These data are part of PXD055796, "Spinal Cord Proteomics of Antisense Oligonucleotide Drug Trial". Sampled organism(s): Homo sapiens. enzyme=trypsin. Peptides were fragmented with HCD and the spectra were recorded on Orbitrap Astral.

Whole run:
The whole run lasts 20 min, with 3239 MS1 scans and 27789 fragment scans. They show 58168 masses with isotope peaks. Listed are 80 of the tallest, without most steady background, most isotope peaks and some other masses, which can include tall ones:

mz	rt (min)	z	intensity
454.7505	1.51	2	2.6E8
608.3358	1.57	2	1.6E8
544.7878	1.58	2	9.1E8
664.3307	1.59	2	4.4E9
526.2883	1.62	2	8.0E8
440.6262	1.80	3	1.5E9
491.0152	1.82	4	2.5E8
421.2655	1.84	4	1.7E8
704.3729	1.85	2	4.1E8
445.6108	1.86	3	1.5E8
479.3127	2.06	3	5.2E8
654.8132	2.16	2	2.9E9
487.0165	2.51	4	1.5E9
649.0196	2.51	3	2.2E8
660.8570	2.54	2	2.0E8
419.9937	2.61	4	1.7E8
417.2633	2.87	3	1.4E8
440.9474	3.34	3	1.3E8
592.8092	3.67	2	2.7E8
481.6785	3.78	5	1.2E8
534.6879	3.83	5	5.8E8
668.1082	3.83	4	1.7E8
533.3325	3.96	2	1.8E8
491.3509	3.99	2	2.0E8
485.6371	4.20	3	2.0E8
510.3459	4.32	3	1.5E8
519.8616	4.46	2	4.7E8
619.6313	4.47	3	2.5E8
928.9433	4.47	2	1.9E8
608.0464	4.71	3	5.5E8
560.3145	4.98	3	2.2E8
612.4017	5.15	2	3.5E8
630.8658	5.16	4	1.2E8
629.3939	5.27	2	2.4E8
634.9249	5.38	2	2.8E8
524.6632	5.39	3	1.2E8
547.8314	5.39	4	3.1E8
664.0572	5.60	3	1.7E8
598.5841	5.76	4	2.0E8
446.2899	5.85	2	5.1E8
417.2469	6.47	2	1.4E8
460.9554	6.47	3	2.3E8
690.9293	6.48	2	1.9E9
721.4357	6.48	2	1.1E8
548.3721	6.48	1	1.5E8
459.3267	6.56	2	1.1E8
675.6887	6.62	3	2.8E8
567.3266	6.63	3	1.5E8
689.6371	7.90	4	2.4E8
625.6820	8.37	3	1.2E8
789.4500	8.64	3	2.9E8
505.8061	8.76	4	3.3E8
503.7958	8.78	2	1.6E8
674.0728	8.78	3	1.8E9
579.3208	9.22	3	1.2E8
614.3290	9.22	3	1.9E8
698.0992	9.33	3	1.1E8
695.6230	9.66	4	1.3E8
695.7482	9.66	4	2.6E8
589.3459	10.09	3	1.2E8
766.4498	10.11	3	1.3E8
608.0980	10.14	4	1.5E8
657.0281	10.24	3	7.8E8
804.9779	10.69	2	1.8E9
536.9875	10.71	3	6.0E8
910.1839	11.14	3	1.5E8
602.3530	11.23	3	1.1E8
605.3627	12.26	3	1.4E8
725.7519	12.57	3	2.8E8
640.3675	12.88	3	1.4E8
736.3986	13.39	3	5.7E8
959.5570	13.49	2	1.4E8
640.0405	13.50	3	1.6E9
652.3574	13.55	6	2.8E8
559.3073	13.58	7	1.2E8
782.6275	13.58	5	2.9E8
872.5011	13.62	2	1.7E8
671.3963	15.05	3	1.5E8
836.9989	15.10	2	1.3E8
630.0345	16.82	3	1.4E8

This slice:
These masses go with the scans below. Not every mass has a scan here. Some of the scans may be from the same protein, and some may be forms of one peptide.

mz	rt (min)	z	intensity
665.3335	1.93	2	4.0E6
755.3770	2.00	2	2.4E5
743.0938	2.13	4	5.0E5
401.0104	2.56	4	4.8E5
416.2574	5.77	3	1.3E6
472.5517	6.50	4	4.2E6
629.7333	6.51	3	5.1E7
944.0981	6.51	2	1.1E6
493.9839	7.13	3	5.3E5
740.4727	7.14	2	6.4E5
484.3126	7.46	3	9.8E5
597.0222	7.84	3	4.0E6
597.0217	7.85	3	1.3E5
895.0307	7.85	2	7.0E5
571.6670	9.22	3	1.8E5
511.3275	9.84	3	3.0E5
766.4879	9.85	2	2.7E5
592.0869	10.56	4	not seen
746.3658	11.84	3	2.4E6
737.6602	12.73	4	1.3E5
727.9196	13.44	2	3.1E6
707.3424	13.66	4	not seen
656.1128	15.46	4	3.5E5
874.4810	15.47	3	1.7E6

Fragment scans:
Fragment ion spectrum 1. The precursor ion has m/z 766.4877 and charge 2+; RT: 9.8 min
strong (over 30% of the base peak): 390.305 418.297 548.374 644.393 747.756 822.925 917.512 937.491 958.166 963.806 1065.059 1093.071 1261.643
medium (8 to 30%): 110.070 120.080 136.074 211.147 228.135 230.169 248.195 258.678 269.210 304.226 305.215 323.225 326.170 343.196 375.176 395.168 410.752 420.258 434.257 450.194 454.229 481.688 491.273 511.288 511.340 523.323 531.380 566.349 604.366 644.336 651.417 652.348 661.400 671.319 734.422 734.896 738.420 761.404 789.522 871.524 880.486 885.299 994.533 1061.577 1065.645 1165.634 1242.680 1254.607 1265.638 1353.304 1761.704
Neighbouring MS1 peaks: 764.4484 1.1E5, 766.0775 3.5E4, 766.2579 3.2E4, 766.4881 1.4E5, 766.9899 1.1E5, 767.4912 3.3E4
What it could be:
1. (+304.21)-LPEVQLPK(+304.21): 95%
Protein: Periaxin (PRX, Q9BXM0)
Matched peaks: 548.374 y2 +PK(+304.21); 789.522 y4 +QL; 418.297 b1 +(+304.21)-L; 644.393 b3 +PE; 871.524 b5 +VQ; 390.305 a1; 305.215 intact tag

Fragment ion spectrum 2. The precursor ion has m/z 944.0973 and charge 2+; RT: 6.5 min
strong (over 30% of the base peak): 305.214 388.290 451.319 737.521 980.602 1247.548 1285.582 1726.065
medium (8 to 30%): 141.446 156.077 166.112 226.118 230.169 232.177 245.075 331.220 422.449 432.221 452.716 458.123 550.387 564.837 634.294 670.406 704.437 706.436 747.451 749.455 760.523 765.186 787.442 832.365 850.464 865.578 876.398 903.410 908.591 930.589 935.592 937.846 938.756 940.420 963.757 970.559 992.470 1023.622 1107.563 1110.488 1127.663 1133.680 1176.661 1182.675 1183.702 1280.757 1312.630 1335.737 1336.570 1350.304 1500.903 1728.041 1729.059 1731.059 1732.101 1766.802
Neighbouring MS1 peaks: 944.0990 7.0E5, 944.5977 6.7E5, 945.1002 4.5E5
What it could be:
1. (+304.21)-K(+304.21)QDFPLVK(+304.21): 98%
Protein: V-type proton ATPase subunit E 1 (ATP6V1E1, P36543)
Matched peaks: 451.319 y1 +K(+304.21); 550.387 y2 +V; 760.523 y4 +PL; 737.521 b1 +(+304.21)-K(+304.21); 865.578 b2 +Q; 980.602 b3 +D; 1127.663 b4 +F; 935.592 parent-NH3^2; 305.214 intact tag

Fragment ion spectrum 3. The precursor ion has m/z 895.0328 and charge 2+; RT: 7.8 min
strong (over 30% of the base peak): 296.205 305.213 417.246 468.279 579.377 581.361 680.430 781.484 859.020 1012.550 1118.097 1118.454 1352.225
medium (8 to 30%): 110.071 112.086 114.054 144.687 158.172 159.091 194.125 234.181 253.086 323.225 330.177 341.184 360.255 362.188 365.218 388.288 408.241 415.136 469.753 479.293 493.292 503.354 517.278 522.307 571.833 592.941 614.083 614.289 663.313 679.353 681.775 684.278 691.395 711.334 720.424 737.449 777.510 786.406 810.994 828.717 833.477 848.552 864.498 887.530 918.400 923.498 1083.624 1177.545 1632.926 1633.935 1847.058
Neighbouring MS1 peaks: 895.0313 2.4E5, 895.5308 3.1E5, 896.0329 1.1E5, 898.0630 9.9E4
What it could be:
1. (+304.21)-YIVTC(+57.02)AVVQK(+304.21): 99%
Protein: Dynein light chain Tctex-type 3 (DYNLT3, P51808)
Matched peaks: 579.377 y2 +QK(+304.21); 777.510 y4 +VV; 848.552 y5 +A; 468.279 b1 +(+304.21)-Y; 581.361 b2 +I; 680.430 b3 +V; 781.484 b4 +T; 1012.550 b6 +C(+57.02)A; 923.498 b5-H2O; 305.213 intact tag

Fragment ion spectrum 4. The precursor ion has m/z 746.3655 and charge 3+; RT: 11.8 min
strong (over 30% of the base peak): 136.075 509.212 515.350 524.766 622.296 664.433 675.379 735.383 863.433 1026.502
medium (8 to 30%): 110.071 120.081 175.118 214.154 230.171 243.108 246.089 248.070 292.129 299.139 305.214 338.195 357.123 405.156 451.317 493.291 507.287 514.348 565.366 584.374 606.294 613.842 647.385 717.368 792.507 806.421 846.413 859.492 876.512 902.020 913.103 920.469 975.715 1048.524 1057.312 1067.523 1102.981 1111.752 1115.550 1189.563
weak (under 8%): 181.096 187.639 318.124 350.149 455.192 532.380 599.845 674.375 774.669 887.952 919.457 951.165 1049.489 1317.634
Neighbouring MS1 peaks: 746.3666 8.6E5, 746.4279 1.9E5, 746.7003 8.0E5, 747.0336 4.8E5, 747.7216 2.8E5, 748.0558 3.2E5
What it could be:
1. (+304.21)-PLC(+57.02)MNQYYQILSSC(+57.02)R: 99%
Protein: Carnitine O-acetyltransferase (CRAT, P43155)
Matched peaks: 175.118 y1 +R; 509.212 y4 +SSC(+57.02); 622.296 y5 +L; 735.383 y6 +I; 863.433 y7 +Q; 1026.502 y8 +Y; 1189.563 y9 +Y; 1317.634 y10 +Q; 515.350 b2 +(+304.21)-PL; 675.379 b3 +C(+57.02); 806.421 b4 +M; 920.469 b5 +N; 1048.524 b6 +Q; 318.124 y2-NH3; 405.156 y3-NH3; 717.368 y6-H2O; 846.413 y7-NH3; 647.385 a3; 243.108 internal-NQ; 246.089 internal-MN; 248.070 internal-SC(+57.02); 292.129 internal-QY; 455.192 internal-QYY; 136.075 imm. Y; 305.214 intact tag

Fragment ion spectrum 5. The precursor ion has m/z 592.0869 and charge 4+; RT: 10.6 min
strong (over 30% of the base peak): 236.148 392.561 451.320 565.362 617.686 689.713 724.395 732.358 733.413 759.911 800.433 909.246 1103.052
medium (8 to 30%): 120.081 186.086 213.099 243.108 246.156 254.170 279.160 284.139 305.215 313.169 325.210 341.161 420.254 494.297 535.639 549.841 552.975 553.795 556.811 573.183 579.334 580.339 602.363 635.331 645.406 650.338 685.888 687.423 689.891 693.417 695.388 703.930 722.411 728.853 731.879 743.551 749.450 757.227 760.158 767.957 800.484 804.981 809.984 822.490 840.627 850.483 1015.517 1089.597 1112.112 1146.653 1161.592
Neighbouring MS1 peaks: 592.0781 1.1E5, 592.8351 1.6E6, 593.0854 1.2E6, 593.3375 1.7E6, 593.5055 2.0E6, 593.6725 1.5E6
What it could be:
1. (+304.21)-QFAAQANAIGPWIQNK(+304.21): 90%
Protein: Alpha-actinin-2 (ACTN2, P35609)
Matched peaks: 451.320 y1 +K(+304.21); 565.362 y2 +N; 693.417 y3 +Q; 1146.653 y7; 580.339 b2 +(+304.21)-QF; 722.411 b4 +AA; 120.081 imm. F; 305.215 intact tag

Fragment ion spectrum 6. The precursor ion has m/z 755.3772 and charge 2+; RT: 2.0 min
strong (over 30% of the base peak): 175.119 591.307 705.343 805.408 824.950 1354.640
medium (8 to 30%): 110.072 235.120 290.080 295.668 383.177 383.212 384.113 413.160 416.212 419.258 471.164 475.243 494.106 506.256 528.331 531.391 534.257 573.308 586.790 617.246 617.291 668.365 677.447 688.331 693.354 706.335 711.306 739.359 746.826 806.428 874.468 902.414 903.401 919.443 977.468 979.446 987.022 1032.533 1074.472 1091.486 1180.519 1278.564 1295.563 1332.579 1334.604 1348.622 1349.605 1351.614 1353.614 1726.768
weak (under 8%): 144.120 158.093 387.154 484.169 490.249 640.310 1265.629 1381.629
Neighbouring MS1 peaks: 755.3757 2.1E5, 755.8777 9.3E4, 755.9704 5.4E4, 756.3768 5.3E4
What it could be: unassigned

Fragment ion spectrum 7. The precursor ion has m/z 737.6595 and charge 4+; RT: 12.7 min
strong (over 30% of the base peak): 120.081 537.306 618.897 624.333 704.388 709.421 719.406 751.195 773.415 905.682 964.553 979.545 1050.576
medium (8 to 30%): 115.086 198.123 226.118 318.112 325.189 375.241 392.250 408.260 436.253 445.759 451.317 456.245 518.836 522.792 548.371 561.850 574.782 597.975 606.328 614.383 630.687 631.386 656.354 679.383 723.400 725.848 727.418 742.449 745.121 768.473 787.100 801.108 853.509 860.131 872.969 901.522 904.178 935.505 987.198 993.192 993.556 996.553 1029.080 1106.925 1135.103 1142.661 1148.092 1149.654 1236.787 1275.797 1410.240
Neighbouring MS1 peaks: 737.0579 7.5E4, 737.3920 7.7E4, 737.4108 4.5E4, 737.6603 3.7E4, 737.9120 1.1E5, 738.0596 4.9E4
What it could be:
1. (+304.21)-K(+304.21)IADSIGC(+57.02)STNNILFLTDVTR selected as M+1: 45%
Protein: Enolase-phosphatase E1 (ENOPH1, Q9UHY7), if the peptide is right
Matched peaks: 375.241 y3 +VTR; 704.388 y6 +LTD; 964.553 y8 +LF; 518.836 b4^2; 1236.787 b6 +SI; 618.897 b6^2; 727.418 b8^2 +GC(+57.02); 935.505 b12^2; 1275.797 b7-H2O; 120.081 imm. F

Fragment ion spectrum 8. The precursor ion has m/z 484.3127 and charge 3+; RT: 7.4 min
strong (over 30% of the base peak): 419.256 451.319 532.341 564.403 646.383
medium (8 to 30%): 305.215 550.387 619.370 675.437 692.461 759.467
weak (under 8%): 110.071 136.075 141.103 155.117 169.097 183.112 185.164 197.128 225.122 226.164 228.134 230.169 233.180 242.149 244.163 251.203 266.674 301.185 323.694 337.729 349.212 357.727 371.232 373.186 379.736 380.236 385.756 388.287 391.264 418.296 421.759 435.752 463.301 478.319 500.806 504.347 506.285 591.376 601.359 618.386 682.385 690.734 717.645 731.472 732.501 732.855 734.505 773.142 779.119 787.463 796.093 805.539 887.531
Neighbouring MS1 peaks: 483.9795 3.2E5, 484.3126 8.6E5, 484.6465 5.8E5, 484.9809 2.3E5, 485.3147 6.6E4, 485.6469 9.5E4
What it could be:
1. (+304.21)-NLNIQLK(+304.21): 99%
Protein: GPI-anchor transamidase component PIGT (PIGT, Q969N2)
Matched peaks: 451.319 y1 +K(+304.21); 226.164 y1^2; 564.403 y2 +L; 692.461 y3 +Q; 805.539 y4 +I; 419.256 b1 +(+304.21)-N; 532.341 b2 +L; 646.383 b3 +N; 759.467 b4 +I; 887.531 b5 +Q; 675.437 y3-NH3; 391.264 a1; 504.347 a2; 618.386 a3; 731.472 a4; 228.134 internal-LN; 242.149 internal-IQ; 305.215 intact tag

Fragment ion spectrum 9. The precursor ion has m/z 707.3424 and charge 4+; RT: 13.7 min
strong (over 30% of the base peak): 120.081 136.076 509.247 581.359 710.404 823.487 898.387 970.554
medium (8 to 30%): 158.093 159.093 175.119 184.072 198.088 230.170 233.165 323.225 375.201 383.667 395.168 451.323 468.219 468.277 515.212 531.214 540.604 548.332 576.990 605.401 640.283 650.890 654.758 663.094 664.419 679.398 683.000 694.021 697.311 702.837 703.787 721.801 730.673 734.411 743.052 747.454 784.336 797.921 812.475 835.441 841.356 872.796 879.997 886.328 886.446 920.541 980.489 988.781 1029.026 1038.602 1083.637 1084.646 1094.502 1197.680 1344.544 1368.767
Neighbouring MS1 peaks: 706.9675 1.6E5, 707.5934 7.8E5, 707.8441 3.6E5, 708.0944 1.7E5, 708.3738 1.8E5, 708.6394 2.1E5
What it could be:
1. (+304.21)-YIELFLNSTPGGGSGMGGSGMGGYGR: 99%
Protein: Heterogeneous nuclear ribonucleoprotein H3 (HNRNPH3, P31942)
Matched peaks: 175.119 y1 +R; 509.247 y5; 640.283 y6 +M; 697.311 y7 +G; 784.336 y8 +S; 841.356 y9 +G; 898.387 y10 +G; 515.212 y11^2 +M; 1344.544 y16; 468.277 b1 +(+304.21)-Y; 581.359 b2 +I; 710.404 b3 +E; 823.487 b4 +L; 970.554 b5 +F; 1083.637 b6 +L; 1197.680 b7 +N; 158.093 y1-NH3; 383.667 y8-H2O^2; 702.837 parent-H2O^4; 375.201 internal-FLN; 120.081 imm. F; 136.076 imm. Y; 1084.646 b6 iso1

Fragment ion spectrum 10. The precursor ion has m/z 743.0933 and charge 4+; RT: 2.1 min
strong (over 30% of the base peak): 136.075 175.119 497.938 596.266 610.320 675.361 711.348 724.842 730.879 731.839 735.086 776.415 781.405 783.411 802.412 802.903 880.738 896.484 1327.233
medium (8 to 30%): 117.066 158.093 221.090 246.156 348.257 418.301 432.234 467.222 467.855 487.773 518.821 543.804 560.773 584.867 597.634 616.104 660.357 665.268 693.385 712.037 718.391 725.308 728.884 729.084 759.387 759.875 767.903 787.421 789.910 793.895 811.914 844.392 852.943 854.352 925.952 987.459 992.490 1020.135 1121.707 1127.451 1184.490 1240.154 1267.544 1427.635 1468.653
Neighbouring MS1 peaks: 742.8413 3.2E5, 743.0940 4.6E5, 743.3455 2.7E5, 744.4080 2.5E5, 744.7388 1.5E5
What it could be:
1. (+304.21)-APSRPYQ(+0.98)DTRGSYGSDAEEEEYR selected as M+1: 75%
2. (+304.21)-APSRPYQDTRGSYGSDAEEEEYR selected as M+2: 15%
Deamidation and a 13C precursor both add about 1 Da.
Protein: Tight junction protein 2 (TJP2, Q9UDY2)
Matched peaks under the best match: 175.119 y1 +R; 467.222 y3 +EY; 596.266 y4 +E; 725.308 y5 +E; 854.352 y6 +E; 1127.451 y9 +SDA; 767.903 b11^2; 158.093 y1-NH3; 665.268 y11-H2O^2; 730.879 b10-NH3^2; 759.387 b11-NH3^2; 802.412 b12-H2O^2; 802.903 b12-NH3^2; 348.257 a1; 136.075 imm. Y

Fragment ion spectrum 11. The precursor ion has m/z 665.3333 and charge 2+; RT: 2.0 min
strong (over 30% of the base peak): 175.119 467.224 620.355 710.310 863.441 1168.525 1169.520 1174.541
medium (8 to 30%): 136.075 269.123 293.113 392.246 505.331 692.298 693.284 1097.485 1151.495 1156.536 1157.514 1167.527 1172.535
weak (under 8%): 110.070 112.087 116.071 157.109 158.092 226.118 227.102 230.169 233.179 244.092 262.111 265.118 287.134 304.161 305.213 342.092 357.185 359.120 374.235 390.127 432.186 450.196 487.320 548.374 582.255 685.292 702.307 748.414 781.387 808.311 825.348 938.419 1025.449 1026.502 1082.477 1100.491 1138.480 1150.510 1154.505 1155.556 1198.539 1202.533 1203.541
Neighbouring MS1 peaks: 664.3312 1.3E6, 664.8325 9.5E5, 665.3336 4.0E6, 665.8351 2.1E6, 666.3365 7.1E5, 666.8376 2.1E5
What it could be:
1. (+304.21)-SIDQDYER: 99%
Protein: Tight junction protein 2 (TJP2, Q9UDY2)
Matched peaks: 175.119 y1 +R; 304.161 y2 +E; 467.224 y3 +Y; 582.255 y4 +D; 710.310 y5 +Q; 938.419 y7 +ID; 392.246 b1 +(+304.21)-S; 505.331 b2 +I; 620.355 b3 +D; 748.414 b4 +Q; 863.441 b5 +D; 1026.502 b6 +Y; 1155.556 b7 +E; 157.109 y1-H2O; 158.092 y1-NH3; 287.134 y2-NH3; 450.196 y3-NH3; 692.298 y5-H2O; 693.284 y5-NH3; 808.311 y6-NH3; 487.320 b2-H2O; 244.092 internal-DQ; 265.118 internal-YE-CO; 293.113 internal-YE; 359.120 internal-DQD; 112.087 imm. R-NH3; 136.075 imm. Y; 305.213 intact tag

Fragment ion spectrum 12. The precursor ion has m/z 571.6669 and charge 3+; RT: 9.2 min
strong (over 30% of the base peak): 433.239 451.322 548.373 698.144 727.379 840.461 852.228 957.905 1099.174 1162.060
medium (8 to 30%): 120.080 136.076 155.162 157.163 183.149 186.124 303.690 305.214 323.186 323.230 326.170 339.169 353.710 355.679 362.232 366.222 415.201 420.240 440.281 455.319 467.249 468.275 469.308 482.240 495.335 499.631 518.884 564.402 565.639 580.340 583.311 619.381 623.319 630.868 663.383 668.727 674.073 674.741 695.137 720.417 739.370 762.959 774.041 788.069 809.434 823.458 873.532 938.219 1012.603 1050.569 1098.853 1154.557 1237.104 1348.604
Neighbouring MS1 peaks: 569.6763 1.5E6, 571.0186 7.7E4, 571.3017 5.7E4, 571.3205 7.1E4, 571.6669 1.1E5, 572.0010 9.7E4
What it could be:
1. (+304.21)-FQM(+15.99)IPLDPK(+304.21): 95%
Protein: Thrombospondin-1 (THBS1, P07996)
Matched peaks: 451.322 y1 +K(+304.21); 548.373 y2 +P; 873.532 y5 +PLD; 580.340 b2 +(+304.21)-FQ; 727.379 b3 +M(+15.99); 840.461 b4 +I; 663.383 b3-CH4SO; 326.170 internal-PLD; 120.080 imm. F; 305.214 intact tag

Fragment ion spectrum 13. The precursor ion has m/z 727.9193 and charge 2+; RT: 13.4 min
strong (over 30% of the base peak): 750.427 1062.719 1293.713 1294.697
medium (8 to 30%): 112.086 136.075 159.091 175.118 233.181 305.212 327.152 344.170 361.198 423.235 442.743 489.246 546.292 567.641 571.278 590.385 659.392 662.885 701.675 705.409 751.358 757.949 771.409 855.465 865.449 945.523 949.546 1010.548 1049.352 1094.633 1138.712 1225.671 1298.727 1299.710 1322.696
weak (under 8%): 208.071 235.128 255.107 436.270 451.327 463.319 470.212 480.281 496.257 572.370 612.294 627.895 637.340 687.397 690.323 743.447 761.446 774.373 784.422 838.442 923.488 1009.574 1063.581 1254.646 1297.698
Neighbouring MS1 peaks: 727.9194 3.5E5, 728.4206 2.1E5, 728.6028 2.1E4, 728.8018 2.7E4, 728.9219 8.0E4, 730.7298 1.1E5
What it could be:
1. (+304.21)-SVVDLLYWR: 99%
Protein: Reticulon-4 (RTN4, Q9NQC3)
Matched peaks: 175.118 y1 +R; 361.198 y2 +W; 637.340 y4 +LY; 750.427 y5 +L; 865.449 y6 +D; 1063.581 y8 +VV; 590.385 b3 +(+304.21)-SVV; 705.409 b4 +D; 1094.633 b7 +LLY; 344.170 y2-NH3; 572.370 b3-H2O; 687.397 b4-H2O; 463.319 a2; 112.086 imm. R-NH3; 136.075 imm. Y; 159.091 imm. W; 305.212 intact tag

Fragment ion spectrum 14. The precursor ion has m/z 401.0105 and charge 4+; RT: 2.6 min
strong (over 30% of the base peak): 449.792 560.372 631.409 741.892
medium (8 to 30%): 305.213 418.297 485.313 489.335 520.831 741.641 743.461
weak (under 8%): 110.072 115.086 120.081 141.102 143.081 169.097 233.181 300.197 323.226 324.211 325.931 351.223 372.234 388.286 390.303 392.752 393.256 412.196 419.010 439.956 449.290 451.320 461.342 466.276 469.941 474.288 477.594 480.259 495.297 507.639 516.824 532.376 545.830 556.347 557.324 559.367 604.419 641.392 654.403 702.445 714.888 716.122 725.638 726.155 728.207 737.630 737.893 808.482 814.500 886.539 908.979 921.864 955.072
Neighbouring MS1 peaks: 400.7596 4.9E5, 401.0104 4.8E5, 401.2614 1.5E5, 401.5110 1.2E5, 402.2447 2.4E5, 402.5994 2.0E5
What it could be:
1. (+304.21)-LAAAAPPPRK(+304.21) selected as M+1: 99%
Protein: Periaxin (PRX, Q9BXM0)
Matched peaks: 451.320 y1 +K(+304.21); 449.792 y5^2; 300.197 y5^3; 485.313 y6^2 +A; 520.831 y7^2 +A; 556.347 y8^2 +A; 418.297 b1 +(+304.21)-L; 489.335 b2 +A; 560.372 b3 +A; 631.409 b4 +A; 702.445 b5 +A; 392.752 y4-NH3^2; 390.303 a1; 461.342 a2; 532.376 a3; 115.086 internal-AA-CO; 141.102 internal-AP-CO; 143.081 internal-AA; 169.097 internal-AP; 305.213 intact tag; 393.256 y4-NH3^2 iso1

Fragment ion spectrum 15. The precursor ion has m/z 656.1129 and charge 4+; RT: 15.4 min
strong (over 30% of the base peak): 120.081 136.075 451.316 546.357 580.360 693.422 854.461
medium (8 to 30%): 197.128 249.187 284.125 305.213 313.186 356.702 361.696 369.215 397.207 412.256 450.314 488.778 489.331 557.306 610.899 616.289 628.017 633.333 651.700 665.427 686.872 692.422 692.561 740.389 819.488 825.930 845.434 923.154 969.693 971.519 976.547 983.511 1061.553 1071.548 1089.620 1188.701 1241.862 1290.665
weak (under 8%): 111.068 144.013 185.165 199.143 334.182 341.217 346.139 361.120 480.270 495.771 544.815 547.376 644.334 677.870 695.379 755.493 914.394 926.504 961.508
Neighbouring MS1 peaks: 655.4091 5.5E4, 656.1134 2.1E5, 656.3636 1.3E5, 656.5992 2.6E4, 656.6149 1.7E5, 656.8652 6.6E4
What it could be:
1. (+304.21)-ALGFPEGLVIQAYFAC(+57.02)EK(+304.21): 99%
Protein: UV excision repair protein RAD23 homolog B (RAD23B, P54727)
Matched peaks: 451.316 y1 +K(+304.21); 580.360 y2 +E; 740.389 y3 +C(+57.02); 489.331 b2 +(+304.21)-AL; 546.357 b3 +G; 693.422 b4 +F; 976.547 b7 +PEG; 1089.620 b8 +L; 1188.701 b9 +V; 361.696 y3-H2O^2; 397.207 y4-H2O^2; 665.427 a4; 284.125 internal-PEG; 313.186 internal-IQA; 341.217 internal-VIQ; 412.256 internal-VIQA; 120.081 imm. F; 136.075 imm. Y; 305.213 intact tag

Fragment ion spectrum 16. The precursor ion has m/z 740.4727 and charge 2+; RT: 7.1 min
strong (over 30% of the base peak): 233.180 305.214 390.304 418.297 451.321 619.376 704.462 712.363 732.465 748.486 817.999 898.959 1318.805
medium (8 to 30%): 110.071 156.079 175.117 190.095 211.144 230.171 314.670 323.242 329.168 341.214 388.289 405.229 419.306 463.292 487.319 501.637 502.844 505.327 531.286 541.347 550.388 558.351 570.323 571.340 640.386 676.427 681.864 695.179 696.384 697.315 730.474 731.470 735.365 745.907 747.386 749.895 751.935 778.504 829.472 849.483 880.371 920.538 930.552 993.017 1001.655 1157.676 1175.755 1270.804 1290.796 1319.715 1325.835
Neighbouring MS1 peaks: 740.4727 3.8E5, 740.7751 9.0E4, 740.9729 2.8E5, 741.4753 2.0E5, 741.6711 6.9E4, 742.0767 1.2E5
What it could be:
1. (+304.21)-ISNLPTVK(+304.21): 99%
Protein: Glutathione S-transferase A1 (GSTA1, P08263) (or a close relative)
Matched peaks: 451.321 y1 +K(+304.21); 550.388 y2 +V; 748.486 y4 +PT; 418.297 b1 +(+304.21)-I; 505.327 b2 +S; 619.376 b3 +N; 732.465 b4 +L; 930.552 b6 +PT; 730.474 y4-H2O; 487.319 b2-H2O; 390.304 a1; 704.462 a4; 731.470 parent-H2O^2; 305.214 intact tag

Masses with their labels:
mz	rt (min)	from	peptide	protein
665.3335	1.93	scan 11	(+304.21)-SIDQDYER	TJP2
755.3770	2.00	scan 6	no label	-
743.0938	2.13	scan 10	(+304.21)-APSRPYQ(+0.98)DTRGSYGSDAEEEEYR selected as M+1 (uncertain)	TJP2
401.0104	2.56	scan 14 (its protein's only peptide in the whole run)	(+304.21)-LAAAAPPPRK(+304.21) selected as M+1	PRX (rests on one peptide)
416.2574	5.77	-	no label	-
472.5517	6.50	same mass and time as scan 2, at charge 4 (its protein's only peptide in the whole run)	(+304.21)-K(+304.21)QDFPLVK(+304.21)	ATP6V1E1 (rests on one peptide)
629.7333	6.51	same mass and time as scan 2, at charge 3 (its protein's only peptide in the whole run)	(+304.21)-K(+304.21)QDFPLVK(+304.21)	ATP6V1E1 (rests on one peptide)
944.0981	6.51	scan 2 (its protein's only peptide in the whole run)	(+304.21)-K(+304.21)QDFPLVK(+304.21)	ATP6V1E1 (rests on one peptide)
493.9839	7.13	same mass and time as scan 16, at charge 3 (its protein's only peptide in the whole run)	(+304.21)-ISNLPTVK(+304.21)	GSTA1 (or a close relative) (rests on one peptide)
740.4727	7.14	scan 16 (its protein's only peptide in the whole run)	(+304.21)-ISNLPTVK(+304.21)	GSTA1 (or a close relative) (rests on one peptide)
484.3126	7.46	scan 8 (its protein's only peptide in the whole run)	(+304.21)-NLNIQLK(+304.21)	PIGT (rests on one peptide)
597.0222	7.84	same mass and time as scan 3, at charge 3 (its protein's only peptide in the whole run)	(+304.21)-YIVTC(+57.02)AVVQK(+304.21)	DYNLT3 (rests on one peptide)
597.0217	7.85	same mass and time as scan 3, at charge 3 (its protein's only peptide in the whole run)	(+304.21)-YIVTC(+57.02)AVVQK(+304.21)	DYNLT3 (rests on one peptide)
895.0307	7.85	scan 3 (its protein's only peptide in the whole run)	(+304.21)-YIVTC(+57.02)AVVQK(+304.21)	DYNLT3 (rests on one peptide)
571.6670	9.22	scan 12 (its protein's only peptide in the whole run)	(+304.21)-FQM(+15.99)IPLDPK(+304.21)	THBS1 (rests on one peptide)
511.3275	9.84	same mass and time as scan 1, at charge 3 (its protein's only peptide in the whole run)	(+304.21)-LPEVQLPK(+304.21)	PRX (rests on one peptide)
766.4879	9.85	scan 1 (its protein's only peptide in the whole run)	(+304.21)-LPEVQLPK(+304.21)	PRX (rests on one peptide)
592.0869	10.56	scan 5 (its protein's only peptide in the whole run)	(+304.21)-QFAAQANAIGPWIQNK(+304.21)	ACTN2 (rests on one peptide)
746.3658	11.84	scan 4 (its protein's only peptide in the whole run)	(+304.21)-PLC(+57.02)MNQYYQILSSC(+57.02)R	CRAT (rests on one peptide)
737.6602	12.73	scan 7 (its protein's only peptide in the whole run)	(+304.21)-K(+304.21)IADSIGC(+57.02)STNNILFLTDVTR selected as M+1 (only a guess)	ENOPH1, if the peptide is right (rests on one peptide)
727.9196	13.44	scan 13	(+304.21)-SVVDLLYWR	RTN4
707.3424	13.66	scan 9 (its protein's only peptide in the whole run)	(+304.21)-YIELFLNSTPGGGSGMGGSGMGGYGR	HNRNPH3 (rests on one peptide)
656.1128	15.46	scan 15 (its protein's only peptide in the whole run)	(+304.21)-ALGFPEGLVIQAYFAC(+57.02)EK(+304.21)	RAD23B (rests on one peptide)
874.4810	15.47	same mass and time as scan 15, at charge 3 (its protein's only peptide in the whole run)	(+304.21)-ALGFPEGLVIQAYFAC(+57.02)EK(+304.21)	RAD23B (rests on one peptide)

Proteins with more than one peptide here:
- Scans 1 and 14: 2 peptides of Periaxin (PRX, Q9BXM0). These scans cover residues 207-216 and 543-550 of its 1461 residues.
- Scans 10 and 11: 2 peptides of Tight junction protein 2 (TJP2, Q9UDY2). These scans cover residues 244-251 and 1145-1167 of its 1190 residues.